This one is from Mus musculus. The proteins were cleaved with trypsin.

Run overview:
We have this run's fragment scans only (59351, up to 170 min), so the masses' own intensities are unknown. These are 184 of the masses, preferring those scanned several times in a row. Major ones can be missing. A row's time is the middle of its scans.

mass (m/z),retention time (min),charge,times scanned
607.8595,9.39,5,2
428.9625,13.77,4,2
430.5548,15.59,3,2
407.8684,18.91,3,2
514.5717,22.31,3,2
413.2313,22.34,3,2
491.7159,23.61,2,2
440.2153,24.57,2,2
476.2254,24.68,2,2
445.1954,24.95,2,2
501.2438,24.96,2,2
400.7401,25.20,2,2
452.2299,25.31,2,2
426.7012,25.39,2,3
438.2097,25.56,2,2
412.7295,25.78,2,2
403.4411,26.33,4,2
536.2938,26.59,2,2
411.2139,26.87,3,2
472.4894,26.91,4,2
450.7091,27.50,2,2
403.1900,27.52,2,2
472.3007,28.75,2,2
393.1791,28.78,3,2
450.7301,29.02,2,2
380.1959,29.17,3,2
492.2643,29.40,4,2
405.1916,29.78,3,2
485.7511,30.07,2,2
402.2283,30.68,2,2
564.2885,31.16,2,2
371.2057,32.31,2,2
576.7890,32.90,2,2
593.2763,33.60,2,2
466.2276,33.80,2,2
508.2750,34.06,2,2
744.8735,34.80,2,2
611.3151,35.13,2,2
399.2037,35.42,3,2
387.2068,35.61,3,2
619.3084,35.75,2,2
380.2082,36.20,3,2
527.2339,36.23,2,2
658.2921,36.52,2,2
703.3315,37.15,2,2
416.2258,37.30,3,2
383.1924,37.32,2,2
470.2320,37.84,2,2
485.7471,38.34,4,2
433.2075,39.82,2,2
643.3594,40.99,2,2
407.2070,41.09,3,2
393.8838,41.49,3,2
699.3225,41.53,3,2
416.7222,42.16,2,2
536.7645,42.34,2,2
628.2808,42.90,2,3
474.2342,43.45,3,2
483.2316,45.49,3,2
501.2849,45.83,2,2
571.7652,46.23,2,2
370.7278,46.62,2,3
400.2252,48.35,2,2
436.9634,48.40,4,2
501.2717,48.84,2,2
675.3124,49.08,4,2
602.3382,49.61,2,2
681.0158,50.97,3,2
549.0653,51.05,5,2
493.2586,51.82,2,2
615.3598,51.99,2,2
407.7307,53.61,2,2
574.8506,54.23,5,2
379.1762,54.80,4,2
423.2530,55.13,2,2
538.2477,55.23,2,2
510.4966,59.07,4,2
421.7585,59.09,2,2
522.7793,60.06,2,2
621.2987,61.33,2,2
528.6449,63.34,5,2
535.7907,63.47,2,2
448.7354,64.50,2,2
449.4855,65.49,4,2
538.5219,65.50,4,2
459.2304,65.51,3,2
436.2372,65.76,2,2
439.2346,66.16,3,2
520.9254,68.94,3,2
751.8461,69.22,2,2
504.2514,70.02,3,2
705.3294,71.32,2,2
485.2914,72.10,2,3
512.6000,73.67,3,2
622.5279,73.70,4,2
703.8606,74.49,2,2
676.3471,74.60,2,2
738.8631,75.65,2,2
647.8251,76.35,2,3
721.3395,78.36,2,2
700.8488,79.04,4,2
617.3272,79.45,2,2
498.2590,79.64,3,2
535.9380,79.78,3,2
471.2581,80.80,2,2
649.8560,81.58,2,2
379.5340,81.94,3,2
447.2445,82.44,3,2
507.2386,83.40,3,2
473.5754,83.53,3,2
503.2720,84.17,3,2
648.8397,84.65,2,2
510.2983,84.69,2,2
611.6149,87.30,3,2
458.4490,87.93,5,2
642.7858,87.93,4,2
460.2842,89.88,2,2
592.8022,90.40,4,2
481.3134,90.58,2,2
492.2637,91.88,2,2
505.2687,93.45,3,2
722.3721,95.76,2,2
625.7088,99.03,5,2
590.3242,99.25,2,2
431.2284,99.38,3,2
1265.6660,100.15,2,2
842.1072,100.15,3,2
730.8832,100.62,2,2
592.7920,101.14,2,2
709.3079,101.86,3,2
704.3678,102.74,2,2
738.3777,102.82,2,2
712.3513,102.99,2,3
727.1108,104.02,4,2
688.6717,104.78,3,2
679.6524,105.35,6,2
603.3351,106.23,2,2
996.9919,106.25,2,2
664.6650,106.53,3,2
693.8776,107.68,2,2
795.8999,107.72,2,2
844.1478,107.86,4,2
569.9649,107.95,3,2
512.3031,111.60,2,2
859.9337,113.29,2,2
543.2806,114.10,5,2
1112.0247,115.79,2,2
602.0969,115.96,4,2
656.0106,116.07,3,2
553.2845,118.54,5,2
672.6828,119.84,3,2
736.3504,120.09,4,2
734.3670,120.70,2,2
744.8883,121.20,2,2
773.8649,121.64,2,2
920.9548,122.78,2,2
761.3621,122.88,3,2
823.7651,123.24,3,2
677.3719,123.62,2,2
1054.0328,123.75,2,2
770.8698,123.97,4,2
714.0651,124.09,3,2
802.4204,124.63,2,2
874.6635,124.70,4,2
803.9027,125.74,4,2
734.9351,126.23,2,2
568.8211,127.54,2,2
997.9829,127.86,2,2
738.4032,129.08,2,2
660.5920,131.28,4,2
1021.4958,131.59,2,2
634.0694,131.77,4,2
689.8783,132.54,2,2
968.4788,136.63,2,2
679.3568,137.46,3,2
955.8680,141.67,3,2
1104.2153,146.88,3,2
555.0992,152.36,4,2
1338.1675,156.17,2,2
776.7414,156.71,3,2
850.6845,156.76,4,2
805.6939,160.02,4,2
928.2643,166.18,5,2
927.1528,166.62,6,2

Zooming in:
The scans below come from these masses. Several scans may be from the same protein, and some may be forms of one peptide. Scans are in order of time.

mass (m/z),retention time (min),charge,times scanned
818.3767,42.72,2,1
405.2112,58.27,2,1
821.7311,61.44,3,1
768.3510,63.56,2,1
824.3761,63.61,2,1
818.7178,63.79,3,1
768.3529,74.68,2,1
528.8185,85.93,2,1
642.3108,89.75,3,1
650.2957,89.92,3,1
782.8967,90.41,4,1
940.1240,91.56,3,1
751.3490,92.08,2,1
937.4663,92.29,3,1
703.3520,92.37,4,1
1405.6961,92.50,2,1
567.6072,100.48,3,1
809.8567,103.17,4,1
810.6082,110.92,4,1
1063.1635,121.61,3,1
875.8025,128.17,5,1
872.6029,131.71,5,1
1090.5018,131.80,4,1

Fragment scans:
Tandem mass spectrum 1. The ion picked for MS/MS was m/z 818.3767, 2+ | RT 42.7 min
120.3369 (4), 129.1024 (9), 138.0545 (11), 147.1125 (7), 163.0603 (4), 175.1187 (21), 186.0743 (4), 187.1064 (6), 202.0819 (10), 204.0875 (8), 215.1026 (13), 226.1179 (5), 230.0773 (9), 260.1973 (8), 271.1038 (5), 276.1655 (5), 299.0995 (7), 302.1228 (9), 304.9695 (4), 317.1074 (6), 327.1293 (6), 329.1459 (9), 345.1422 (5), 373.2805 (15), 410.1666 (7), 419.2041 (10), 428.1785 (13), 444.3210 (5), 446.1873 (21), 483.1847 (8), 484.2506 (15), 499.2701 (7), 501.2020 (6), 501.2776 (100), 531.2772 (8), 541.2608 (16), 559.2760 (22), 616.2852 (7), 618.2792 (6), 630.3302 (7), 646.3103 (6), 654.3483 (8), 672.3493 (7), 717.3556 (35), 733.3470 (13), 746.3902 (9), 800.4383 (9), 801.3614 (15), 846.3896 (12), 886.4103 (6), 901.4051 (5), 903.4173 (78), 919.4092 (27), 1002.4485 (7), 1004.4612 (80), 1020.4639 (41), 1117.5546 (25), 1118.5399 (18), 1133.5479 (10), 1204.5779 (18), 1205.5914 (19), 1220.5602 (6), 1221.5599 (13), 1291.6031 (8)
Best hit: unidentified

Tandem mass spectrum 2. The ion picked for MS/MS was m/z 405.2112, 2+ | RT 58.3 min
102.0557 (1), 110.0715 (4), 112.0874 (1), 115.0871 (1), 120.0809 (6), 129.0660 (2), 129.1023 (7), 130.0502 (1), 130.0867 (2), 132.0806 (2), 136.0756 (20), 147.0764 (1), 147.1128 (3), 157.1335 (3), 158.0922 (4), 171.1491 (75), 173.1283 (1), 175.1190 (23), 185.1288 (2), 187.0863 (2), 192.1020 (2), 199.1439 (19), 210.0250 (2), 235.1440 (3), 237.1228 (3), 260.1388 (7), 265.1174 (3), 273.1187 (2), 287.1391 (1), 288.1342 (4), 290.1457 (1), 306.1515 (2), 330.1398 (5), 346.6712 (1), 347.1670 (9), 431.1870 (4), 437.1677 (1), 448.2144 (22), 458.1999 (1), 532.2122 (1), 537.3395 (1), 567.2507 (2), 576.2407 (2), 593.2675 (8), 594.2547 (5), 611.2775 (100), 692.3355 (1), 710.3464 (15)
Best hit: VVYTGDR
ID confidence: very strong
Explained peaks: y1 = 175.1190; y2 = 290.1457; y3 = 347.1670; y4 = 448.2144; y5 = 611.2775; y6 = 710.3464; b2 = 199.1439; y1-NH3 = 158.0922; y2-NH3 = 273.1187; y3-NH3 = 330.1398; y4-NH3 = 431.1870; y5-H2O = 593.2675; y5-NH3 = 594.2547; y6-H2O = 692.3355; y6-H2O(2+) = 346.6712; a2 = 171.1491; int YT-CO = 237.1228; int YT = 265.1174; int YTGD = 437.1677; immonium R-NH3 = 112.0874; immonium Y = 136.0756

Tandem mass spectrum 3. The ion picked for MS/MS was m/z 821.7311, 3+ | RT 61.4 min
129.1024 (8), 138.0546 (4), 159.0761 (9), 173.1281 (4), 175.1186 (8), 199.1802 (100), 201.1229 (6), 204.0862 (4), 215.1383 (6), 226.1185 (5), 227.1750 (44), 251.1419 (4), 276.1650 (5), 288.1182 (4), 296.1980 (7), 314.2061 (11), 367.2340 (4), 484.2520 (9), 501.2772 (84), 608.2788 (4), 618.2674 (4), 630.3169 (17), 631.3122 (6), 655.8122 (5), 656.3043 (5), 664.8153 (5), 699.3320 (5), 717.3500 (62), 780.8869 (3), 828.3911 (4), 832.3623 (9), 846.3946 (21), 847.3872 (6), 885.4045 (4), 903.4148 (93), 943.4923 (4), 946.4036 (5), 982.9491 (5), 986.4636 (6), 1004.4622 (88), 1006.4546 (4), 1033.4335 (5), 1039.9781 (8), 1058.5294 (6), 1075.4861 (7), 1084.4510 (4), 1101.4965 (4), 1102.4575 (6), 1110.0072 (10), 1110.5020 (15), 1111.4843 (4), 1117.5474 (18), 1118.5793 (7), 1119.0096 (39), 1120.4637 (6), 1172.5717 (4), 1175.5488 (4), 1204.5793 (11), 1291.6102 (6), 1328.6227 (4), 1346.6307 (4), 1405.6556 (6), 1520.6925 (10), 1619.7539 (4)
Best hit: IISANGC[Carbamidomethyl]KVDNSSLTGESEPQTR
ID confidence: very strong
Explained peaks: y1 = 175.1186; y2 = 276.1650; y4 = 501.2772; y4(2+) = 251.1419; y5 = 630.3169; y6 = 717.3500; y7 = 846.3946; y8 = 903.4148; y9 = 1004.4622; y10 = 1117.5474; y11 = 1204.5793; y12 = 1291.6102; y13 = 1405.6556; y14 = 1520.6925; y15 = 1619.7539; y18(2+) = 982.9491; y19(2+) = 1039.9781; y20(2+) = 1075.4861; y21(2+) = 1119.0096; y22(2+) = 1175.5488; b2 = 227.1750; b3 = 314.2061; b9 = 943.4923; b10 = 1058.5294; b11 = 1172.5717; b13 = 1346.6307; b15(2+) = 780.8869; y4-NH3 = 484.2520; y7-H2O = 828.3911; y8-H2O = 885.4045; y21-H2O(2+) = 1110.0072; y21-NH3(2+) = 1110.5020; b3-H2O = 296.1980; b4-H2O = 367.2340; b13-H2O = 1328.6227; b13-H2O(2+) = 664.8153; a2 = 199.1802; int SA = 159.0761; int IS-CO = 173.1281; int IS = 201.1229; int LT = 215.1383; int PQ = 226.1185; int TGE = 288.1182

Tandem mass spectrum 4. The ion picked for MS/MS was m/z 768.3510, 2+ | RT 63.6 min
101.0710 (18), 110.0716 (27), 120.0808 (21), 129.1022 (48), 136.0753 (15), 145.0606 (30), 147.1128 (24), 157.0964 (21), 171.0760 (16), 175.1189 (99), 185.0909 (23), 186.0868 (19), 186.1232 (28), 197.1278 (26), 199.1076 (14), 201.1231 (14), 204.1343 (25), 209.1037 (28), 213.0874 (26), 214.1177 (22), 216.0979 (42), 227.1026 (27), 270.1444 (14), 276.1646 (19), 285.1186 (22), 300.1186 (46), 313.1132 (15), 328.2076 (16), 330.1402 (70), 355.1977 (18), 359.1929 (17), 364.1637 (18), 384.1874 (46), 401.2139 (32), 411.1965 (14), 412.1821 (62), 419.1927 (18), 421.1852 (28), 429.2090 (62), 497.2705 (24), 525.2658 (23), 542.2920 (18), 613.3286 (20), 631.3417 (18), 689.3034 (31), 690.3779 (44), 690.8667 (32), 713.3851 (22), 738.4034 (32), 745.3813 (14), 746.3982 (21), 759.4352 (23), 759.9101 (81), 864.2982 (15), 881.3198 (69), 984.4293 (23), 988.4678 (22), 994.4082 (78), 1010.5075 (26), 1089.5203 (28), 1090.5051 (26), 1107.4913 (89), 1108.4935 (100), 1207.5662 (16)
Best hit: SPDFTNENP[Oxidation]LETR
ID confidence: moderate
Explained peaks: y1 = 175.1189; y2 = 276.1646; y5 = 631.3417; y6 = 745.3813; y8 = 988.4678; y9 = 1089.5203; b2 = 185.0909; b3 = 300.1186; y5-H2O = 613.3286; y7-NH3(2+) = 429.2090; a2 = 157.0964; immonium F = 120.0808

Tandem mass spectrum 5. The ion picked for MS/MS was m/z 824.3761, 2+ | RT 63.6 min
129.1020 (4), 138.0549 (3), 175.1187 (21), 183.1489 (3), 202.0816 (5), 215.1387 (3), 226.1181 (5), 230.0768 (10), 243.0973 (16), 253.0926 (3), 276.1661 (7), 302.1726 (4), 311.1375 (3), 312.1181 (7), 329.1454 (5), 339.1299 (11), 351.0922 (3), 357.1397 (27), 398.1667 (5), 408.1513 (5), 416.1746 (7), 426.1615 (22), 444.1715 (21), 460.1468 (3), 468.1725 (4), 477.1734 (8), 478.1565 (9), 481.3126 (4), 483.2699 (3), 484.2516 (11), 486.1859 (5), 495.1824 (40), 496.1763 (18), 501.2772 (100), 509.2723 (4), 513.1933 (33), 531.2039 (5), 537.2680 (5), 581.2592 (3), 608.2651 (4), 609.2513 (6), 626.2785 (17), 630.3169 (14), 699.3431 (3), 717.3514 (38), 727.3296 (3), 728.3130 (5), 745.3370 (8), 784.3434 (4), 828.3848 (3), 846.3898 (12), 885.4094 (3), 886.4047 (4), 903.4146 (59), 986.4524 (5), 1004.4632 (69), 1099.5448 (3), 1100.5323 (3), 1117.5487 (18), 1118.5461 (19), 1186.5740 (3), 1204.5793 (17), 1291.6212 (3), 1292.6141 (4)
Compared with scan 3, the neutral mass is about 815.43 Da lighter. Recurring here: that scan's y5, y6, y7, y8, y9, y10, y11 and y12. Shifted by that mass: that scan's b10 to 243.0973 (b2 here), b11 to 357.1397 (b3 here), b13 to 531.2039 (b5 here).
Best hit: [Formyl]-VDNSSLTGESEPQTR
ID confidence: strong
Explained peaks: y1 = 175.1187; y2 = 276.1661; y4 = 501.2772; y5 = 630.3169; y6 = 717.3514; y7 = 846.3898; y8 = 903.4146; y9 = 1004.4632; y10 = 1117.5487; y11 = 1204.5793; y12 = 1291.6212; b2 = 243.0973; b3 = 357.1397; b4 = 444.1715; b5 = 531.2039; b7 = 745.3370; y4-H2O = 483.2699; y4-NH3 = 484.2516; y6-H2O = 699.3431; y7-H2O = 828.3848; y8-H2O = 885.4094; y9-H2O = 986.4524; y10-H2O = 1099.5448; y11-H2O = 1186.5740; b3-H2O = 339.1299; b4-H2O = 426.1615; b5-H2O = 513.1933; b6-H2O = 626.2785; b7-H2O = 727.3296; b7-NH3 = 728.3130; b8-H2O = 784.3434; a3 = 329.1454; a4 = 416.1746; int NS = 202.0816; int LT = 215.1387; int PQ = 226.1181; int DN = 230.0768; int SLT = 302.1726; y8-H2O+i = 886.4047; y10+i = 1118.5461; y12+i = 1292.6141

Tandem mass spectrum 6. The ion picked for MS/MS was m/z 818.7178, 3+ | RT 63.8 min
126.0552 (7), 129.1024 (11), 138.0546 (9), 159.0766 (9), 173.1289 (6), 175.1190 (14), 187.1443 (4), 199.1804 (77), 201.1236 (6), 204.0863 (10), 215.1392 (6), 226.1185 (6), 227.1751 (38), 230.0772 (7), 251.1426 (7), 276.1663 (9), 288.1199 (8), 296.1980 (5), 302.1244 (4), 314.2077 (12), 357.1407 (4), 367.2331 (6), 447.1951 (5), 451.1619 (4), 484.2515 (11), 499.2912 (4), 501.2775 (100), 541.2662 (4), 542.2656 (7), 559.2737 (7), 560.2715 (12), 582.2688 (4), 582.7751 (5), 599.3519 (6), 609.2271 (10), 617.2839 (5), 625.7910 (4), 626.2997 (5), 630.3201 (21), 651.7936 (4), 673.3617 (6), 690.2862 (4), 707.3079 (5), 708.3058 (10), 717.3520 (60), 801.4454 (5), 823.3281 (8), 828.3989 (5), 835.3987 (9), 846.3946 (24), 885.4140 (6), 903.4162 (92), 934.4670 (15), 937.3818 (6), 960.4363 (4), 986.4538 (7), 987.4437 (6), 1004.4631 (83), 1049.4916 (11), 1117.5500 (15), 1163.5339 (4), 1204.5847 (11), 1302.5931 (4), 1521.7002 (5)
Compared with scan 3, the neutral mass is about 9.04 Da lighter. Shared peaks include scan 3's y4(2+), y5, y6, y7, y8, y9, y10 and y11. Moved by the same mass: that scan's b9 to 934.4670, b10 to 1049.4916, b11 to 1163.5339.
Best hit: IISANGC[Trioxidation]KVDNSSLTGESEPQTR
ID confidence: strong
Explained peaks: y1 = 175.1190; y2 = 276.1663; y4 = 501.2775; y4(2+) = 251.1426; y5 = 630.3201; y6 = 717.3520; y7 = 846.3946; y8 = 903.4162; y9 = 1004.4631; y10 = 1117.5500; y10(2+) = 559.2737; y11 = 1204.5847; b2 = 227.1751; b3 = 314.2077; b5 = 499.2912; b7 = 707.3079; b8 = 835.3987; b9 = 934.4670; b10 = 1049.4916; b11 = 1163.5339; b11(2+) = 582.2688; b12(2+) = 625.7910; y4-NH3 = 484.2515; y8-H2O = 885.4140; y9-H2O = 986.4538; y9-NH3 = 987.4437; b3-H2O = 296.1980; b4-H2O = 367.2331; a2 = 199.1804; int SA = 159.0766; int IS-CO = 173.1289; int LT-CO = 187.1443; int IS = 201.1236; int LT = 215.1392; int PQ = 226.1185; int DN = 230.0772; int TGE = 288.1199; int NGC[Trioxidation]K = 451.1619; b11(2+)+i = 582.7751

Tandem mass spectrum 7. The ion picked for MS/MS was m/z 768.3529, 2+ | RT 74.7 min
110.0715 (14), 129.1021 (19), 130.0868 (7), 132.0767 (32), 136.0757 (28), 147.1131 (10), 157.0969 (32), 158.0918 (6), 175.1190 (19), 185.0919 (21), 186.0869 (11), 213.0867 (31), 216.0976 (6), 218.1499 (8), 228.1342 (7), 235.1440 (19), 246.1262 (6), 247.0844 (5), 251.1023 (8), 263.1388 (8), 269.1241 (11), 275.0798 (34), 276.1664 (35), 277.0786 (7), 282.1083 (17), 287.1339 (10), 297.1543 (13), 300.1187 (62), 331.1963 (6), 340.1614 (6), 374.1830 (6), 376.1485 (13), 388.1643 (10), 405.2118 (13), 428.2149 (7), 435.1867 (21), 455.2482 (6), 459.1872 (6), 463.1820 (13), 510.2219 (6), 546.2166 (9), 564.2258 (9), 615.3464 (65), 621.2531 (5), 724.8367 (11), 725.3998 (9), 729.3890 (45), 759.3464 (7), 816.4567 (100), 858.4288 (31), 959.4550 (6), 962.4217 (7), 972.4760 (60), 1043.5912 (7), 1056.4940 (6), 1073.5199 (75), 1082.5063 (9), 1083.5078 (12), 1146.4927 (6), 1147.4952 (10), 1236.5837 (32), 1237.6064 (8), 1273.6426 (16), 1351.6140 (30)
Best hit: unassigned

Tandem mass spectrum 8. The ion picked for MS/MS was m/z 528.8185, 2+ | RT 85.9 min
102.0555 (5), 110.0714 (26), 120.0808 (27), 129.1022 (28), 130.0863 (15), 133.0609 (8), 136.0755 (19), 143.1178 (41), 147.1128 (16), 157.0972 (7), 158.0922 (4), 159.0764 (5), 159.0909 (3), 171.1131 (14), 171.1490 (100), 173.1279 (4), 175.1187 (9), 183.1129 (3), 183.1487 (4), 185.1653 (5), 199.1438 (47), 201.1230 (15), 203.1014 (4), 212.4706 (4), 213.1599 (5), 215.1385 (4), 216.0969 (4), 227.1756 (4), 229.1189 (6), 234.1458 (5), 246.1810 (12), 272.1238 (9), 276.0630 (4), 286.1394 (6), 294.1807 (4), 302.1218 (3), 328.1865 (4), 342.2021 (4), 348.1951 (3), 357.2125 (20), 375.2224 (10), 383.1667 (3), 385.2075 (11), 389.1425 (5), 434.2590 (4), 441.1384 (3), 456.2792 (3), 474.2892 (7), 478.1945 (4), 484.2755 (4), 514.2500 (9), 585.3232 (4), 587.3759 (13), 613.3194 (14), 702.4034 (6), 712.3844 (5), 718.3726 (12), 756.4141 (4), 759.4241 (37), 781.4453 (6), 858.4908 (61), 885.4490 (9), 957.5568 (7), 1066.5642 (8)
Best hit: VVVGDLVEVK
ID confidence: very strong
Explained peaks: y1 = 147.1128; y2 = 246.1810; y3 = 375.2224; y4 = 474.2892; y5 = 587.3759; y6 = 702.4034; y7 = 759.4241; y8 = 858.4908; y9 = 957.5568; b2 = 199.1438; y1-H2O = 129.1022; y1-NH3 = 130.0863; y3-H2O = 357.2125; y4-H2O = 456.2792; a2 = 171.1490; int VG = 157.0972; int LV-CO = 185.1653; int DL-CO = 201.1230; int LV = 213.1599; int DL = 229.1189; int VGD = 272.1238; int GDL = 286.1394; int DLV = 328.1865; int LVE = 342.2021; int VGDL = 385.2075; immonium E = 102.0555

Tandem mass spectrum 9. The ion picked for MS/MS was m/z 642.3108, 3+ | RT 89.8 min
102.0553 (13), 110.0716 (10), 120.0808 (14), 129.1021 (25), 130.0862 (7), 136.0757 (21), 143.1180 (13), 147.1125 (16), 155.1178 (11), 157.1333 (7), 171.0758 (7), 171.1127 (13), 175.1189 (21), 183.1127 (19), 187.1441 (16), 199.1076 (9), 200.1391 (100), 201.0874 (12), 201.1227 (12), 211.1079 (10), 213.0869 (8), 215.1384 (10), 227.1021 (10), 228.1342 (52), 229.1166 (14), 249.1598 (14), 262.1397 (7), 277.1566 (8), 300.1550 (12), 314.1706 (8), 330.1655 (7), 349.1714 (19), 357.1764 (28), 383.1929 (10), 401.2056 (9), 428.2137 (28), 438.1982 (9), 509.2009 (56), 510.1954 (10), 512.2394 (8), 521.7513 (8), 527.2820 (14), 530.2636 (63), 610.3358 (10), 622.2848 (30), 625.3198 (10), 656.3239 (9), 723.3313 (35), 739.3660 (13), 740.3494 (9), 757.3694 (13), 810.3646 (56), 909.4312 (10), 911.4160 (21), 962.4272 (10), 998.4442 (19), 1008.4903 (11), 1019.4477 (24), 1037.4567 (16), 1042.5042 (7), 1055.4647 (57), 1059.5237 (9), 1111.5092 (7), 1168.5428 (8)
Best hit: NLEAVETLGSTSTIC[Carbamidomethyl]SDK
ID confidence: very strong
Explained peaks: y1 = 147.1125; y2 = 262.1397; y3 = 349.1714; y4 = 509.2009; y5 = 622.2848; y6 = 723.3313; y7 = 810.3646; y8 = 911.4160; y9 = 998.4442; y10 = 1055.4647; y11 = 1168.5428; b2 = 228.1342; b3 = 357.1764; b4 = 428.2137; b5 = 527.2820; b6 = 656.3239; b7 = 757.3694; y1-H2O = 129.1021; y1-NH3 = 130.0862; y10-H2O = 1037.4567; b2-NH3 = 211.1079; b7-H2O = 739.3660; b7-NH3 = 740.3494; a2 = 200.1391; int AV-CO = 143.1180; int AV = 171.1127; int TL-CO = 187.1441; int EA = 201.0874; int VE-CO = 201.1227; int TL = 215.1384; int VE = 229.1166; int EAV = 300.1550; int LEA = 314.1706; int VET = 330.1655; int AVET = 401.2056; immonium E = 102.0553

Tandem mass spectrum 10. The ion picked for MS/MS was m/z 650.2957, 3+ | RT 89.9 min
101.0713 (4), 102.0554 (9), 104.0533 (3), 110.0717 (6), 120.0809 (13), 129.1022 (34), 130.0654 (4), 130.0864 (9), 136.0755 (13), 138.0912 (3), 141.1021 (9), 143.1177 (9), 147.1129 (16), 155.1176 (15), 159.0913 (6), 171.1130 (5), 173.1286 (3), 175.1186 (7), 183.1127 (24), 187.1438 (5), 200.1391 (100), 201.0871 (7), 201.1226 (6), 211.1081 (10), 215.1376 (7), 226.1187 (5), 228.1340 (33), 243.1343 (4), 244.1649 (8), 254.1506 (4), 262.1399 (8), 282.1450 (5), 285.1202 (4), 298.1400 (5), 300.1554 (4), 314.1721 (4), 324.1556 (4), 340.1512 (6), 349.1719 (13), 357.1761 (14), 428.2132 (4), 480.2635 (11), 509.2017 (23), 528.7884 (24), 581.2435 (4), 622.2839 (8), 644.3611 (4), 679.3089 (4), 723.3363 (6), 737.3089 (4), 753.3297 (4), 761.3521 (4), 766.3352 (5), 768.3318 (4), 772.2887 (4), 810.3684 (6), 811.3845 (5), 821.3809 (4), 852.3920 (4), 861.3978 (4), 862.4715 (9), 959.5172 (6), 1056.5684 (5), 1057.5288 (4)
Compared with scan 9, this peptide measures about 23.95 Da heavier. The peaks in common include scan 9's b4, y1, y2, y3, y4, y5, y6 and y7.
Best hit: NLEAVETLGSTSTIC[Carbamidomethyl]SDK + an aluminium ion in place of three protons (+23.958 Da) (site open)
ID confidence: strong
Explained peaks: y1 = 147.1129; y2 = 262.1399; y3 = 349.1719; y4 = 509.2017; y5 = 622.2839; y6 = 723.3363; y7 = 810.3684; b2 = 228.1340; b3 = 357.1761; b4 = 428.2132; y1-H2O = 129.1022; y1-NH3 = 130.0864; b2-NH3 = 211.1081; b3-NH3 = 340.1512; a2 = 200.1391; int AV-CO = 143.1177; int AV = 171.1130; int TL-CO = 187.1438; int EA = 201.0871; int TL = 215.1376; int LE = 243.1343; int EAV-H2O = 282.1450; int EAV = 300.1554; int LEA = 314.1721; immonium E = 102.0554

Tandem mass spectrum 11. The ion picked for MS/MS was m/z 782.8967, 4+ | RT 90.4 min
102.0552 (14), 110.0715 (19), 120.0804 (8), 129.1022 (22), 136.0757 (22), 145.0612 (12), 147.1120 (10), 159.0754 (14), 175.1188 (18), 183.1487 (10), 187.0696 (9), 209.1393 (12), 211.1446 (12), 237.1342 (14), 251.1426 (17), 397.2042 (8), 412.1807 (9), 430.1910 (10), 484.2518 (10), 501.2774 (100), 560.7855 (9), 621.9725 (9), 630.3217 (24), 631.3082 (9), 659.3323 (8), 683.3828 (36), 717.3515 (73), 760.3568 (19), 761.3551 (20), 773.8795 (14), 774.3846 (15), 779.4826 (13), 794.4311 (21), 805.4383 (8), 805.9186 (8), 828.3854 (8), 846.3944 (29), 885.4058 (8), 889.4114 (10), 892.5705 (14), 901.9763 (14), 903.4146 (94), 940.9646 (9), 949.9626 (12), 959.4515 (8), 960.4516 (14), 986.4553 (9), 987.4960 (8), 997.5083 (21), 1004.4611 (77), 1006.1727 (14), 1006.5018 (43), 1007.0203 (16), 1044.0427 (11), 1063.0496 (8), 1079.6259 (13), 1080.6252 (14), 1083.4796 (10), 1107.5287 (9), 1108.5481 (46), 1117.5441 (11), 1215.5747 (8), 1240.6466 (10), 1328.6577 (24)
Relative to scan 3, this peptide measures about 665.39 Da heavier. Shared peaks include that scan's y4, y4(2+), y5, y6, y7, y8, y9 and y10. Shifted by that mass: scan 3's b2 to 892.5705 (b8 here).
Best hit: IPADLRIISANGC[Carbamidomethyl]KVDNSSLTGESEPQTR
ID confidence: strong
Explained peaks: y1 = 175.1188; y4 = 501.2774; y4(2+) = 251.1426; y5 = 630.3217; y6 = 717.3515; y7 = 846.3944; y8 = 903.4146; y9 = 1004.4611; y10 = 1117.5441; b2 = 211.1446; b4 = 397.2042; b7 = 779.4826; b8 = 892.5705; b19(2+) = 1006.5018; b20(2+) = 1063.0496; y4-NH3 = 484.2518; y7-H2O = 828.3854; y8-H2O = 885.4058; y9-H2O = 986.4553; b19-H2O(2+) = 997.5083; a2 = 183.1487; int SA = 159.0754; int AD = 187.0696; immonium E = 102.0552

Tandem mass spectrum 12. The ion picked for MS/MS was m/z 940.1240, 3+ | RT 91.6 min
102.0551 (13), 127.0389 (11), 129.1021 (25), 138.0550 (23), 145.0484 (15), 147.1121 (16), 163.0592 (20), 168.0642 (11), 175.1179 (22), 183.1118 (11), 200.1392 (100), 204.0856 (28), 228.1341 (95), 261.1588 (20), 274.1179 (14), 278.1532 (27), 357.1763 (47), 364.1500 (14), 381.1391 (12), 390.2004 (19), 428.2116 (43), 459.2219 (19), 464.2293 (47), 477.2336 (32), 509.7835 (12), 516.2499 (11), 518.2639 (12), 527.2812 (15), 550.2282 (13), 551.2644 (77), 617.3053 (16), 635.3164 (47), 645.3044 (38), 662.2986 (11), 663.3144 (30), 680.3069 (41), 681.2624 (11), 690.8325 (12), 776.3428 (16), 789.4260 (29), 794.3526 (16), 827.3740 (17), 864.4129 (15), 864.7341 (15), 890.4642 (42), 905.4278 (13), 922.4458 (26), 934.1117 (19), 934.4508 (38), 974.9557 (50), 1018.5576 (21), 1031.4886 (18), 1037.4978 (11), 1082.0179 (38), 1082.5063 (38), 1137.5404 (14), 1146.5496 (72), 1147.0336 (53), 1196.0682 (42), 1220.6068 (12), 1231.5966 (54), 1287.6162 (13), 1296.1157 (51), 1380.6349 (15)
Best hit: unassigned

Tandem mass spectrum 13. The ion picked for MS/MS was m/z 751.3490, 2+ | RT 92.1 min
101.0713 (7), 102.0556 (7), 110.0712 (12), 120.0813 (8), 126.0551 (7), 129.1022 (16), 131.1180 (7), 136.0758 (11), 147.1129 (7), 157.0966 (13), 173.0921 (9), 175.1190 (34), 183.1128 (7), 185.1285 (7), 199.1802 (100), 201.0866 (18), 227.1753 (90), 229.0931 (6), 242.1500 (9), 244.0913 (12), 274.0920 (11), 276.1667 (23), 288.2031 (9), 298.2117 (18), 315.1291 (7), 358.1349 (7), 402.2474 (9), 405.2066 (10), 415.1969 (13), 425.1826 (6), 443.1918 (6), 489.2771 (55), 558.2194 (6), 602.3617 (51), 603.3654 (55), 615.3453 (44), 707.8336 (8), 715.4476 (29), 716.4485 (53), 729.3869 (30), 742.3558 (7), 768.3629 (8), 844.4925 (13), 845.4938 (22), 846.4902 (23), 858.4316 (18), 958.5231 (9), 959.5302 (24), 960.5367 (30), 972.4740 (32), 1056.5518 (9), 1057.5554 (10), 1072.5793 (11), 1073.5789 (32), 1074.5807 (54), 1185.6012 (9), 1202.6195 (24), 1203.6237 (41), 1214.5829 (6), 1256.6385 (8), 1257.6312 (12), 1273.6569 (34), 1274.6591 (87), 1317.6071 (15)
Best hit: SPD[Dehydrated]FTNENPLETR
ID confidence: moderate
Could also be: SPDFT[Dehydrated]NENPLETR (very weak)
The site of the modification is ambiguous.
Explained peaks, taking the likeliest candidate: y1 = 175.1190; y2 = 276.1667; y3 = 405.2066; y5 = 615.3453; y6 = 729.3869; y7 = 858.4316; y8 = 972.4740; y11 = 1317.6071; y12(2+) = 707.8336; a2 = 157.0966; immonium E = 102.0556; immonium F = 120.0813

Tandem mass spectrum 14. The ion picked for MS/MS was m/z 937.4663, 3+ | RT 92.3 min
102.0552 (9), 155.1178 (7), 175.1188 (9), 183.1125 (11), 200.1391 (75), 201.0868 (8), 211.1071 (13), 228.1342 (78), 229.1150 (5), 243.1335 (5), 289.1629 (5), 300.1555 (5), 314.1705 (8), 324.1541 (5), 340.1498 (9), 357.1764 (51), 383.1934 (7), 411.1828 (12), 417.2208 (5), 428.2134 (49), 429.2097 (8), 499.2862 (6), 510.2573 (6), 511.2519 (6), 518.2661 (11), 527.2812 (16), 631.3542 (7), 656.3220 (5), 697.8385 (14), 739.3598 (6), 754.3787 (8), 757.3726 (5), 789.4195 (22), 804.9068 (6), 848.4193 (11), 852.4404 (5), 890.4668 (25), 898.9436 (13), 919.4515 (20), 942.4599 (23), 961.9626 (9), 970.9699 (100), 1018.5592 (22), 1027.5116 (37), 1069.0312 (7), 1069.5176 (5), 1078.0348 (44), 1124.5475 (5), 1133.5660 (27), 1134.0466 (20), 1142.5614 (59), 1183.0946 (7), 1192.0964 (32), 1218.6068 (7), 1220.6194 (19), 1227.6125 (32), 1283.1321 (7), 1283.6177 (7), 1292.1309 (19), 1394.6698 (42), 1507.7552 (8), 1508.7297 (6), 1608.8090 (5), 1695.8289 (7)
Compared with scan 9, the neutral mass is about 885.47 Da heavier. Shared peaks include scan 9's b2, b3, b4, b5, b6 and b7. Moved by the same mass: scan 9's y4 to 1394.6698 (y12 here), y5 to 1507.7552 (y13 here), y6 to 1608.8090 (y14 here), y7 to 1695.8289 (y15 here).
Best hit: NLEAVETLGSTSTIC[Propionamide]SDKTGTLTQNR
ID confidence: strong
Explained peaks: y1 = 175.1188; y2 = 289.1629; y3 = 417.2208; y4 = 518.2661; y5 = 631.3542; y7 = 789.4195; y8 = 890.4668; y9 = 1018.5592; y11 = 1220.6194; y12 = 1394.6698; y12(2+) = 697.8385; y13 = 1507.7552; y13(2+) = 754.3787; y14 = 1608.8090; y14(2+) = 804.9068; y15 = 1695.8289; y15(2+) = 848.4193; y16(2+) = 898.9436; y17(2+) = 942.4599; y18(2+) = 970.9699; y19(2+) = 1027.5116; y20(2+) = 1078.0348; y21(2+) = 1142.5614; y22(2+) = 1192.0964; y23(2+) = 1227.6125; y24(2+) = 1292.1309; b2 = 228.1342; b3 = 357.1764; b4 = 428.2134; b5 = 527.2812; b6 = 656.3220; b7 = 757.3726; y18-H2O(2+) = 961.9626; y20-H2O(2+) = 1069.0312; y20-NH3(2+) = 1069.5176; y21-NH3(2+) = 1134.0466; y22-H2O(2+) = 1183.0946; y23-H2O(2+) = 1218.6068; y24-H2O(2+) = 1283.1321; y24-NH3(2+) = 1283.6177; b2-NH3 = 211.1071; b3-NH3 = 340.1498; b4-NH3 = 411.1828; b5-NH3 = 510.2573; b7-H2O = 739.3598; b8-H2O = 852.4404; a2 = 200.1391; a5 = 499.2862; int EA = 201.0868; int LE = 243.1335; int EAV = 300.1555; int LEA = 314.1705; immonium E = 102.0552

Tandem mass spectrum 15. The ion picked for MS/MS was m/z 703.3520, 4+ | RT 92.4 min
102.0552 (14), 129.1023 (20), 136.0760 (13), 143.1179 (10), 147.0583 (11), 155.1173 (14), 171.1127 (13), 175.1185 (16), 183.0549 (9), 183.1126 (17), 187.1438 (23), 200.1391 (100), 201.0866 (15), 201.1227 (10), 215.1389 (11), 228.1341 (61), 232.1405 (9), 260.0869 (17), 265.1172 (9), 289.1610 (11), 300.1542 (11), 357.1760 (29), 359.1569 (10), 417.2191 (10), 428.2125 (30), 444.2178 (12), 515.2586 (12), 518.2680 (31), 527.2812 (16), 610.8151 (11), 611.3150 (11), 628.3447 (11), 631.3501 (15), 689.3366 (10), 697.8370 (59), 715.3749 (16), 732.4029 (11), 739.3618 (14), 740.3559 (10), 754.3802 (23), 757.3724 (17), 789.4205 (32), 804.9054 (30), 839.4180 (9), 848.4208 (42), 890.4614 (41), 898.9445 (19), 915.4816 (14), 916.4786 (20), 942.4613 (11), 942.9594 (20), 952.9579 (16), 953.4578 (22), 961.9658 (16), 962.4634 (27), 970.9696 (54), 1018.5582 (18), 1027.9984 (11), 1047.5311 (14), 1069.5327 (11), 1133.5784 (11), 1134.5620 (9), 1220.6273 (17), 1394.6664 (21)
Same neutral mass as scan 14, at another charge and at about the same time. Shared peaks include that scan's y12, y12(2+), y13(2+), y14(2+), y15(2+), y16(2+), y17(2+) and y18(2+).
Best hit: NLEAVETLGSTSTIC[Propionamide]SDKTGTLTQNR
ID confidence: strong
Explained peaks: y1 = 175.1185; y2 = 289.1610; y3 = 417.2191; y4 = 518.2680; y5 = 631.3501; y6 = 732.4029; y7 = 789.4205; y8 = 890.4614; y9 = 1018.5582; y10 = 1133.5784; y11 = 1220.6273; y11(2+) = 610.8151; y12 = 1394.6664; y12(2+) = 697.8370; y13(2+) = 754.3802; y14(2+) = 804.9054; y15(2+) = 848.4208; y16(2+) = 898.9445; y17(2+) = 942.4613; y18(2+) = 970.9696; b2 = 228.1341; b3 = 357.1760; b4 = 428.2125; b5 = 527.2812; b7 = 757.3724; y6-NH3 = 715.3749; y15-H2O(2+) = 839.4180; y18-H2O(2+) = 961.9658; y18-NH3(2+) = 962.4634; y20-NH3(2+) = 1069.5327; b7-H2O = 739.3618; a2 = 200.1391; int AV-CO = 143.1179; int AV = 171.1127; int TL-CO = 187.1438; int EA = 201.0866; int TL = 215.1389; int EAV = 300.1542; immonium E = 102.0552; y11(2+)+i = 611.3150; y17(2+)+i = 942.9594

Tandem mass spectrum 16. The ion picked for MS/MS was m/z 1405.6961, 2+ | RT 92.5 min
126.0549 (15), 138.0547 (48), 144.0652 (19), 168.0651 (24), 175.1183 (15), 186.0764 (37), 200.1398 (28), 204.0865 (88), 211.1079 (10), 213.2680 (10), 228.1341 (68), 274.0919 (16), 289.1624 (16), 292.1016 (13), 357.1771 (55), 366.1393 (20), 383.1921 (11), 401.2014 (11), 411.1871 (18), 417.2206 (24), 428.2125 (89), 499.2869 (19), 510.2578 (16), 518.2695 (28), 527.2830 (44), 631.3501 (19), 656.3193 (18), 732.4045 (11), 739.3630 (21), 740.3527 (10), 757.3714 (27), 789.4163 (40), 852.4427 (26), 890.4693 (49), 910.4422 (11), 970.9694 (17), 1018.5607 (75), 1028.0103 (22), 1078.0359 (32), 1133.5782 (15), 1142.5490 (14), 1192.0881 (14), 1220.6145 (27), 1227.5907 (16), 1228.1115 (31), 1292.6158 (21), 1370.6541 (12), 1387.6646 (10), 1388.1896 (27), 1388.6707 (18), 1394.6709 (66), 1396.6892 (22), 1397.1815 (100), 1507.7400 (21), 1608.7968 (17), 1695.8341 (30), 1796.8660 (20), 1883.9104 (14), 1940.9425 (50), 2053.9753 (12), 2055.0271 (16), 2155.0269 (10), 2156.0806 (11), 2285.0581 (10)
Same neutral mass as scan 14, at another charge and at about the same time. The peaks in common include that scan's y13, y14, y15, y18(2+), y20(2+), y21(2+), y22(2+) and y23(2+).
Best hit: NLEAVETLGSTSTIC[Propionamide]SDKTGTLTQNR
ID confidence: strong
Explained peaks: y1 = 175.1183; y2 = 289.1624; y3 = 417.2206; y4 = 518.2695; y5 = 631.3501; y6 = 732.4045; y7 = 789.4163; y8 = 890.4693; y9 = 1018.5607; y10 = 1133.5782; y11 = 1220.6145; y12 = 1394.6709; y13 = 1507.7400; y14 = 1608.7968; y15 = 1695.8341; y16 = 1796.8660; y17 = 1883.9104; y18 = 1940.9425; y18(2+) = 970.9694; y20 = 2155.0269; y20(2+) = 1078.0359; y21(2+) = 1142.5490; y22(2+) = 1192.0881; y23(2+) = 1227.5907; b2 = 228.1341; b3 = 357.1771; b4 = 428.2125; b5 = 527.2830; b6 = 656.3193; b7 = 757.3714; b2-NH3 = 211.1079; b4-NH3 = 411.1871; b5-NH3 = 510.2578; b7-H2O = 739.3630; b7-NH3 = 740.3527; b8-H2O = 852.4427; b9-NH3 = 910.4422; a2 = 200.1398; a5 = 499.2869; prec-H2O(2+) = 1396.6892; prec-NH3(2+) = 1397.1815; int AVET = 401.2014

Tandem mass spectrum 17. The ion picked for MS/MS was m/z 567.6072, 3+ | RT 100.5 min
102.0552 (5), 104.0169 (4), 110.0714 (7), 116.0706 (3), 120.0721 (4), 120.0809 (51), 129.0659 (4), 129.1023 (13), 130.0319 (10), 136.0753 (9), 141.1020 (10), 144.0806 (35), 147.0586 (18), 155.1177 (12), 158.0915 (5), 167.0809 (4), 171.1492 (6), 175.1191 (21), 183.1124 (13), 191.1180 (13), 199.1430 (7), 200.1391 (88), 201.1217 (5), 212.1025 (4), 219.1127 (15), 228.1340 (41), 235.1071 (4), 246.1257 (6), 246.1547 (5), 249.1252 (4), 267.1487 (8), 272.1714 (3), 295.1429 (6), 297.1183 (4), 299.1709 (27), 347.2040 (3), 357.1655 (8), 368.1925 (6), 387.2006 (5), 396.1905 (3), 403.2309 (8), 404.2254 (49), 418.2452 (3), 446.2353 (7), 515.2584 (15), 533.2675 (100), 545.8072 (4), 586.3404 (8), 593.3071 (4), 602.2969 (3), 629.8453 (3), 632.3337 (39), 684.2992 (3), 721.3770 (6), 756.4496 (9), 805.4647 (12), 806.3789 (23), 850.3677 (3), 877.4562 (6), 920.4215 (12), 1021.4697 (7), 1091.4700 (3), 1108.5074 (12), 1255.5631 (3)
Best hit: NIAFFSTNC[Propionamide]VEGTAR
ID confidence: strong
Explained peaks: y1 = 175.1191; y2 = 246.1547; y3 = 347.2040; y4 = 404.2254; y5 = 533.2675; y6 = 632.3337; y7 = 806.3789; y8 = 920.4215; y9 = 1021.4697; y10 = 1108.5074; y11 = 1255.5631; b2 = 228.1340; b3 = 299.1709; b4 = 446.2353; b5 = 593.3071; y1-NH3 = 158.0915; y4-NH3 = 387.2006; y5-H2O = 515.2584; y10-NH3 = 1091.4700; a2 = 200.1391; a4 = 418.2452; int AF-CO = 191.1180; int AF = 219.1127; int FS = 235.1071; int FF-CO = 267.1487; int FF = 295.1429; immonium E = 102.0552; immonium F = 120.0809

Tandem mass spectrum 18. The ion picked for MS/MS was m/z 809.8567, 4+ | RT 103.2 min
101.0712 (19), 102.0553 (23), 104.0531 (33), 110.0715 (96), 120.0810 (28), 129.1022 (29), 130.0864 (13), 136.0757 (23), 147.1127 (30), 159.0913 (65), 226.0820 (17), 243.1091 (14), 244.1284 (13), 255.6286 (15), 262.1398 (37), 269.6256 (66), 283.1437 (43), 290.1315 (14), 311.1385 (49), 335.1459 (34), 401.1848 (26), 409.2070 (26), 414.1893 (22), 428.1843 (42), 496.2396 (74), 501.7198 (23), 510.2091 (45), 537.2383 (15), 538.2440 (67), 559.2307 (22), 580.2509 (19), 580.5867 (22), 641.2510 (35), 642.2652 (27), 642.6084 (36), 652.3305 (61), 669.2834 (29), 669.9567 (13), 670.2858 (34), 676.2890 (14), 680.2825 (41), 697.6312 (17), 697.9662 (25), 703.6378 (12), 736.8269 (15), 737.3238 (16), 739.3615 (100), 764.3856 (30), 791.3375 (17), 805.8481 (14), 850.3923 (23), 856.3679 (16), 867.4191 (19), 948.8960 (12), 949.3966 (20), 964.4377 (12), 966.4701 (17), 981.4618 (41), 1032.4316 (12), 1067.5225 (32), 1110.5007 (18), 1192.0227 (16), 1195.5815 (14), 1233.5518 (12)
Best hit: M[Oxidation]T[Dehydrated]VAHMWFDNQIHEADTTENQSGVSFDK
ID confidence: strong
Explained peaks: y1 = 147.1127; y2 = 262.1398; y3 = 409.2070; y4 = 496.2396; y6 = 652.3305; y7 = 739.3615; y8 = 867.4191; y9 = 981.4618; y10 = 1110.5007; b4 = 401.1848; b5 = 538.2440; b5(2+) = 269.6256; b6 = 669.2834; b6(2+) = 335.1459; b7(2+) = 428.1843; b8(2+) = 501.7198; b9(2+) = 559.2307; b11(2+) = 680.2825; b12(2+) = 736.8269; b13(3+) = 537.2383; b14(3+) = 580.2509; y1-H2O = 129.1022; y1-NH3 = 130.0864; y2-H2O = 244.1284; y8-NH3 = 850.3923; y9-NH3 = 964.4377; y15-NH3(2+) = 805.8481; int NQ = 243.1091; immonium Q = 101.0712; immonium E = 102.0553; immonium M = 104.0531; immonium H = 110.0715; immonium F = 120.0810; immonium W = 159.0913; b14(3+)+i = 580.5867; b12(2+)+i = 737.3238

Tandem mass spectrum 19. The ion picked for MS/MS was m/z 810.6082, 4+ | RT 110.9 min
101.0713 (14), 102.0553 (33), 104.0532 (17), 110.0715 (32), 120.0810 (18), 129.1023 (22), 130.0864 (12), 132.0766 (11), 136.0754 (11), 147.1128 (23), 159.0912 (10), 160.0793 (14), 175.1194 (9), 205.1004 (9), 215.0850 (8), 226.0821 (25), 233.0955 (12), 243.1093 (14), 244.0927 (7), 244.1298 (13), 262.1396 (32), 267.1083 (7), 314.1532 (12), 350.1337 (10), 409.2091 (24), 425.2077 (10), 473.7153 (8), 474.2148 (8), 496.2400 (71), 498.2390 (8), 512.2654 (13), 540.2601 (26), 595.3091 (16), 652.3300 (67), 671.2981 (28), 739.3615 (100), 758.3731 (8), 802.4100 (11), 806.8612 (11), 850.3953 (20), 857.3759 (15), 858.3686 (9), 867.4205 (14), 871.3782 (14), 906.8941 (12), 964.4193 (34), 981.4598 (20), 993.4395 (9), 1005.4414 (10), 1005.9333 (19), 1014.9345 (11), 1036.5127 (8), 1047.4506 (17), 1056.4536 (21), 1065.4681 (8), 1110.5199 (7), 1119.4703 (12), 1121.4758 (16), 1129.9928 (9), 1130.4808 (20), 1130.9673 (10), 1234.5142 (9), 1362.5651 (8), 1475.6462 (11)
Relative to scan 18, the neutral mass is about 3.01 Da heavier. Recurring here: scan 18's y2, y3, y4, y6, y7, y8, y9 and y10.
Best hit: MTVAHMWFDN[Deamidated]QIHEADTTENQSGVSFDK
ID confidence: strong
Could also be: MTVAHMWFDNQ[Deamidated]IHEADTTENQSGVSFDK (very weak)
The site of the modification is ambiguous.
Explained peaks, taking the likeliest candidate: y1 = 147.1128; y2 = 262.1396; y3 = 409.2091; y4 = 496.2400; y5 = 595.3091; y6 = 652.3300; y7 = 739.3615; y8 = 867.4205; y9 = 981.4598; y10 = 1110.5199; b2 = 233.0955; b5 = 540.2601; b6 = 671.2981; b7 = 857.3759; b9 = 1119.4703; b10 = 1234.5142; b11 = 1362.5651; b12 = 1475.6462; b13(2+) = 806.8612; b14(2+) = 871.3782; b15(2+) = 906.8941; b16(2+) = 964.4193; b17(2+) = 1014.9345; b18(2+) = 1065.4681; b26(3+) = 993.4395; y1-H2O = 129.1023; y1-NH3 = 130.0864; y2-H2O = 244.1298; y8-NH3 = 850.3953; y8-H2O(2+) = 425.2077; b2-H2O = 215.0850; b3-H2O = 314.1532; b17-H2O(2+) = 1005.9333; b18-H2O(2+) = 1056.4536; b19-NH3(2+) = 1121.4758; a2 = 205.1004; a5 = 512.2654; int NQ = 243.1093; int N[Deamidated]Q = 244.0927; int HE = 267.1083; int SFD = 350.1337; immonium Q = 101.0713; immonium E = 102.0553; immonium M = 104.0532; immonium H = 110.0715; immonium F = 120.0810; immonium W = 159.0912

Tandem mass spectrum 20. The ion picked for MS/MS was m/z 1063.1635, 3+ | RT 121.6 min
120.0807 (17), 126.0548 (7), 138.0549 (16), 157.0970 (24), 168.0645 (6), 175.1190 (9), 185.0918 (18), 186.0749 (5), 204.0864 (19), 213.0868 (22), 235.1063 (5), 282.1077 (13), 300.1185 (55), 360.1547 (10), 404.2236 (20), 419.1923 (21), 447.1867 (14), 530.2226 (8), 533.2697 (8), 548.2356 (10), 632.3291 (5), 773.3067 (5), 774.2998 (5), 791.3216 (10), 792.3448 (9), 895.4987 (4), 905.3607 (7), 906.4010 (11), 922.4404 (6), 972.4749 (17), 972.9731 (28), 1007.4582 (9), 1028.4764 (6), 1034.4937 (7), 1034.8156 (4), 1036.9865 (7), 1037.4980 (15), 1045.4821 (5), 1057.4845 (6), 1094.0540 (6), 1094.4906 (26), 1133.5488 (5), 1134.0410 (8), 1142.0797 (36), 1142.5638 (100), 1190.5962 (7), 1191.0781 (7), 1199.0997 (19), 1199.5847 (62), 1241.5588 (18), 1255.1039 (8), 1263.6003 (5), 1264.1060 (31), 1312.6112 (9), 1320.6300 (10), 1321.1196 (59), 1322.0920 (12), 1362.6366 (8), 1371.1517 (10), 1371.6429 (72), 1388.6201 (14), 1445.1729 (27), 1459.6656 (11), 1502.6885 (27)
Relative to scan 17, the neutral mass is about 1486.67 Da heavier. The peaks in common include scan 17's y1, y4, y5 and y6.
Best hit: SPDFTNENPLETRNIAFFSTNC[Carbamidomethyl]VEGTAR
ID confidence: very strong
Explained peaks: y1 = 175.1190; y4 = 404.2236; y5 = 533.2697; y6 = 632.3291; y8 = 906.4010; y9 = 1007.4582; y10 = 1094.4906; y11 = 1241.5588; y12 = 1388.6201; y13 = 1459.6656; y17(2+) = 972.4749; y18(2+) = 1036.9865; y21(2+) = 1199.0997; y22(2+) = 1263.6003; y23(2+) = 1320.6300; y24(2+) = 1371.1517; b2 = 185.0918; b3 = 300.1185; b4 = 447.1867; b5 = 548.2356; b7 = 791.3216; b8 = 905.3607; y18-NH3(2+) = 1028.4764; y20-NH3(2+) = 1133.5488; y22-NH3(2+) = 1255.1039; y24-NH3(2+) = 1362.6366; b3-H2O = 282.1077; b5-H2O = 530.2226; b7-H2O = 773.3067; b7-NH3 = 774.2998; a2 = 157.0970; a4 = 419.1923; prec-NH3(3+) = 1057.4845; int PD = 213.0868; int FS = 235.1063; int PDF = 360.1547; immonium F = 120.0807; y17(2+)+i = 972.9731; y20-NH3(2+)+i = 1134.0410

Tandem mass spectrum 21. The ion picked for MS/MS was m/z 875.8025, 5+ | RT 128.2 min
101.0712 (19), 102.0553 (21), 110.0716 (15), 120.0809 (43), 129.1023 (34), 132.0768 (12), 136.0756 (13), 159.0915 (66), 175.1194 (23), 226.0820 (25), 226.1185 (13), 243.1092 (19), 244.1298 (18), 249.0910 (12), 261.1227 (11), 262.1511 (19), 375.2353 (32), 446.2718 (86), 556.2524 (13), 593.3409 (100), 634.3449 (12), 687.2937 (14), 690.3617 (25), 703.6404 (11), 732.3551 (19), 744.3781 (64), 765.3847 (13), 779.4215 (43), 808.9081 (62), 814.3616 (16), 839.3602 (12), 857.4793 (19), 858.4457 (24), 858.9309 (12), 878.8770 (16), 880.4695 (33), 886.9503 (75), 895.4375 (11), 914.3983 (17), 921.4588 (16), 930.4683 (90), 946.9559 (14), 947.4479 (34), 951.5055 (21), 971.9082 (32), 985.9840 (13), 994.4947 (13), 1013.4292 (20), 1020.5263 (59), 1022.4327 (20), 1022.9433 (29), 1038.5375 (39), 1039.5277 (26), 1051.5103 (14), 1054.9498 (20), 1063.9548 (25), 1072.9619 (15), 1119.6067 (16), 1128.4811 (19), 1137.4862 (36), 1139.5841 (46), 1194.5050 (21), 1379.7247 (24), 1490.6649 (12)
Best hit: M[Oxidation]TVAHMWFDNQIHEADTTENQSGVSFDKTSATWFALSR
ID confidence: very strong
Explained peaks: y1 = 175.1194; y2 = 262.1511; y3 = 375.2353; y4 = 446.2718; y5 = 593.3409; y6 = 779.4215; y7 = 880.4695; y8 = 951.5055; y9 = 1038.5375; y10 = 1139.5841; y11(2+) = 634.3449; y13(2+) = 765.3847; y14(2+) = 808.9081; y15(2+) = 858.4457; y16(2+) = 886.9503; y17(2+) = 930.4683; y18(2+) = 994.4947; y19(2+) = 1051.5103; b2 = 249.0910; b5 = 556.2524; b6 = 687.2937; b12 = 1490.6649; b13(2+) = 814.3616; b14(2+) = 878.8770; b15(2+) = 914.3983; b16(2+) = 971.9082; b17(2+) = 1022.4327; b18(2+) = 1072.9619; b19(2+) = 1137.4862; b20(2+) = 1194.5050; b21(3+) = 839.3602; y9-H2O = 1020.5263; y17-H2O(2+) = 921.4588; y18-NH3(2+) = 985.9840; b17-H2O(2+) = 1013.4292; b18-H2O(2+) = 1063.9548; b19-H2O(2+) = 1128.4811; int NQ = 243.1092; int DK = 244.1298; immonium Q = 101.0712; immonium E = 102.0553; immonium H = 110.0716; immonium F = 120.0809; immonium W = 159.0915; b17(2+)+i = 1022.9433

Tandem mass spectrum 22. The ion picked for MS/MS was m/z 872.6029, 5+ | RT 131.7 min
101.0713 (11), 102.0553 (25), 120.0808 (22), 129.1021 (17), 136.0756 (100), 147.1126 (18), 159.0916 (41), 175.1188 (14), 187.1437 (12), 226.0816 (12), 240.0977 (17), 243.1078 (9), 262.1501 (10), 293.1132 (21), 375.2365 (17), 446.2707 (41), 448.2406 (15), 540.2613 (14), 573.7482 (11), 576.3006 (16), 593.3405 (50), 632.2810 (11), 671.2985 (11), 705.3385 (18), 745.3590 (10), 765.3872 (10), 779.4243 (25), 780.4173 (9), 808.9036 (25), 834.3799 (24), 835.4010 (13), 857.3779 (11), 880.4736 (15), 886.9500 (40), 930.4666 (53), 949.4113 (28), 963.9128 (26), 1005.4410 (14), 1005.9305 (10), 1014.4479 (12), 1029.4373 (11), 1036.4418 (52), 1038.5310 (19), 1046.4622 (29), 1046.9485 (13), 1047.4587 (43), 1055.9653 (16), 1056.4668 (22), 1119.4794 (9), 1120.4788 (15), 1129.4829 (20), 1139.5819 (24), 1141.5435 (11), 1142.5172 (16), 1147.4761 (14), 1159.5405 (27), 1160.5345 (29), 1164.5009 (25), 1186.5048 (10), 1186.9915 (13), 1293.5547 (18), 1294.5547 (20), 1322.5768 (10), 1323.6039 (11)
Against scan 21, this peptide measures about 16.00 Da lighter. Recurring here: that scan's y6, y7, y9, y10, y13(2+), y14(2+), y16(2+) and y17(2+). Shifted by that mass, divided by the ion's charge: scan 21's b5 to 540.2613, b6 to 671.2985, b16(2+) to 963.9128, b17(2+) to 1014.4479, b19(2+) to 1129.4829.
Best hit: MTVAHMWFDNQIHEADTTENQSGVSFDKTSATWFALSR
ID confidence: very strong
Explained peaks: y1 = 175.1188; y2 = 262.1501; y3 = 375.2365; y4 = 446.2707; y5 = 593.3405; y6 = 779.4243; y7 = 880.4736; y9 = 1038.5310; y10 = 1139.5819; y13(2+) = 765.3872; y14(2+) = 808.9036; y16(2+) = 886.9500; y17(2+) = 930.4666; b5 = 540.2613; b6 = 671.2985; b7 = 857.3779; b9 = 1119.4794; b16(2+) = 963.9128; b17(2+) = 1014.4479; b19(2+) = 1129.4829; b20(2+) = 1186.5048; b23(2+) = 1322.5768; b17-H2O(2+) = 1005.4410; b17-NH3(2+) = 1005.9305; b18-H2O(2+) = 1055.9653; b19-H2O(2+) = 1120.4788; int NQ = 243.1078; immonium Q = 101.0713; immonium E = 102.0553; immonium F = 120.0808; immonium W = 159.0916; b18-H2O(2+)+i = 1056.4668
Likely interfering peptide: SPWNFLGDELYEQSDEEQDSVK (3+, m/z 872.39): y1 = 147.1126; y4 = 448.2406; y5 = 576.3006; b5 = 632.2810; y6 = 705.3385; y7 = 834.3799; y8 = 949.4113; y9 = 1036.4418; b9 = 1046.4622; b10 = 1159.5405; y10 = 1164.5009

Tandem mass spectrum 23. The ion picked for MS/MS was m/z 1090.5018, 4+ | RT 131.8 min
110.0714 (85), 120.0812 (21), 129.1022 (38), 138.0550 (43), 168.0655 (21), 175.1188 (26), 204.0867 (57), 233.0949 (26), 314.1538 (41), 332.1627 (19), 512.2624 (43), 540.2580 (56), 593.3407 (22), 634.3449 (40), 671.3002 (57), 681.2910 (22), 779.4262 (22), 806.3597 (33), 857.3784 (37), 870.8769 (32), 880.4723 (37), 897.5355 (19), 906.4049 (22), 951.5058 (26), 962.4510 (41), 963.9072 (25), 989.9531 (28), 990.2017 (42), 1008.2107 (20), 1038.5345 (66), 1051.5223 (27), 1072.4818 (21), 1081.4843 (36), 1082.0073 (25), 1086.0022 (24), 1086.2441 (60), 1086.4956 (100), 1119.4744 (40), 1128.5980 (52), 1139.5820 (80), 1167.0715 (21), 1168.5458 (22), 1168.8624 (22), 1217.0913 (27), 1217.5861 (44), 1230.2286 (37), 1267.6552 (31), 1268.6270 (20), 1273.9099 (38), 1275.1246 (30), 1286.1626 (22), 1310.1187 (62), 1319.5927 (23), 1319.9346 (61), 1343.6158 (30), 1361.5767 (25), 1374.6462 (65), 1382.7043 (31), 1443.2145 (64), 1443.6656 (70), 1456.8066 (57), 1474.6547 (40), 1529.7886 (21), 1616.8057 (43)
Same neutral mass as scan 22, at another charge and at about the same time. Recurring here: that scan's b9, b16(2+), y1, y5, y6, y7, y9 and y10.
Best hit: MTVAHMWFDNQIHEADTTENQSGVSFDKTSATWFALSR
ID confidence: very strong
Explained peaks: y1 = 175.1188; y5 = 593.3407; y6 = 779.4262; y7 = 880.4723; y8 = 951.5058; y9 = 1038.5345; y10 = 1139.5820; y11(2+) = 634.3449; y12 = 1382.7043; y13 = 1529.7886; y14 = 1616.8057; y19(2+) = 1051.5223; y22(2+) = 1217.0913; y24(2+) = 1310.1187; y25(2+) = 1374.6462; y26(3+) = 962.4510; y32(3+) = 1230.2286; y33(3+) = 1273.9099; y34(3+) = 1319.5927; b2 = 233.0949; b3 = 332.1627; b5 = 540.2580; b6 = 671.3002; b7 = 857.3784; b9 = 1119.4744; b11 = 1361.5767; b11(2+) = 681.2910; b12 = 1474.6547; b13(2+) = 806.3597; b14(2+) = 870.8769; b15(2+) = 906.4049; b16(2+) = 963.9072; b3-H2O = 314.1538; a5 = 512.2624; prec-H2O(4+) = 1086.0022; prec-NH3(4+) = 1086.2441; immonium H = 110.0714; immonium F = 120.0812; prec-NH3(4+)+i = 1086.4956; y22(2+)+i = 1217.5861; y34(3+)+i = 1319.9346

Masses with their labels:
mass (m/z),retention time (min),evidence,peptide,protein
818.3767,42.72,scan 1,unknown,-
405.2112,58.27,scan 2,VVYTGDR,Atp1a1
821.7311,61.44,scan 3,IISANGC[Carbamidomethyl]KVDNSSLTGESEPQTR,Atp1a1
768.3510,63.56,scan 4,SPDFTNENP[Oxidation]LETR (uncertain),"Atp1a1, if the peptide is right"
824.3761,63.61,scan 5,[Formyl]-VDNSSLTGESEPQTR,Atp1a1 (or a close relative)
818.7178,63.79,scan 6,IISANGC[Trioxidation]KVDNSSLTGESEPQTR,Atp1a1
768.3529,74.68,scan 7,unknown,-
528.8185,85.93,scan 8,VVVGDLVEVK,Atp1a1 (or a close relative)
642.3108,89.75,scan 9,NLEAVETLGSTSTIC[Carbamidomethyl]SDK,Atp1a1 (or a close relative)
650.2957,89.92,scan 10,"NLEAVETLGSTSTIC[Carbamidomethyl]SDK plus an aluminium ion in place of three protons (+23.958 Da), site not determined",Atp1a1 (or a close relative)
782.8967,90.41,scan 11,IPADLRIISANGC[Carbamidomethyl]KVDNSSLTGESEPQTR,Atp1a1
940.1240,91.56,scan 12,unknown,-
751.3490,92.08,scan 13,SPD[Dehydrated]FTNENPLETR (site uncertain),Atp1a1
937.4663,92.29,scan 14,NLEAVETLGSTSTIC[Propionamide]SDKTGTLTQNR,Atp1a1 (or a close relative)
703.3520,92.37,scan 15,NLEAVETLGSTSTIC[Propionamide]SDKTGTLTQNR,Atp1a1 (or a close relative)
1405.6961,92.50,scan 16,NLEAVETLGSTSTIC[Propionamide]SDKTGTLTQNR,Atp1a1 (or a close relative)
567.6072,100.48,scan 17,NIAFFSTNC[Propionamide]VEGTAR,Atp1a1
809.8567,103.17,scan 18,M[Oxidation]T[Dehydrated]VAHMWFDNQIHEADTTENQSGVSFDK,Atp1a1
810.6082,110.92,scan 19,MTVAHMWFDN[Deamidated]QIHEADTTENQSGVSFDK (site uncertain),Atp1a1
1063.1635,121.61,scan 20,SPDFTNENPLETRNIAFFSTNC[Carbamidomethyl]VEGTAR,Atp1a1
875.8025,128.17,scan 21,M[Oxidation]TVAHMWFDNQIHEADTTENQSGVSFDKTSATWFALSR,Atp1a1
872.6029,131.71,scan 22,MTVAHMWFDNQIHEADTTENQSGVSFDKTSATWFALSR,Atp1a1
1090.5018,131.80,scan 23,MTVAHMWFDNQIHEADTTENQSGVSFDKTSATWFALSR,Atp1a1

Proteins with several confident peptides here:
- Scans 2, 3, 5, 6, 8, 9, 10, 11, 13, 14, 15, 16, 17, 18, 19, 20, 21, 22 and 23: 12 peptides of Sodium/potassium-transporting ATPase subunit alpha-1 (Atp1a1, Q8VDN2). These scans cover residues 185-194, 199-255, 258-264 and 360-423 of its 1023 residues. 4 of the peptides could also come from a close relative. Scan 4 may belong here too.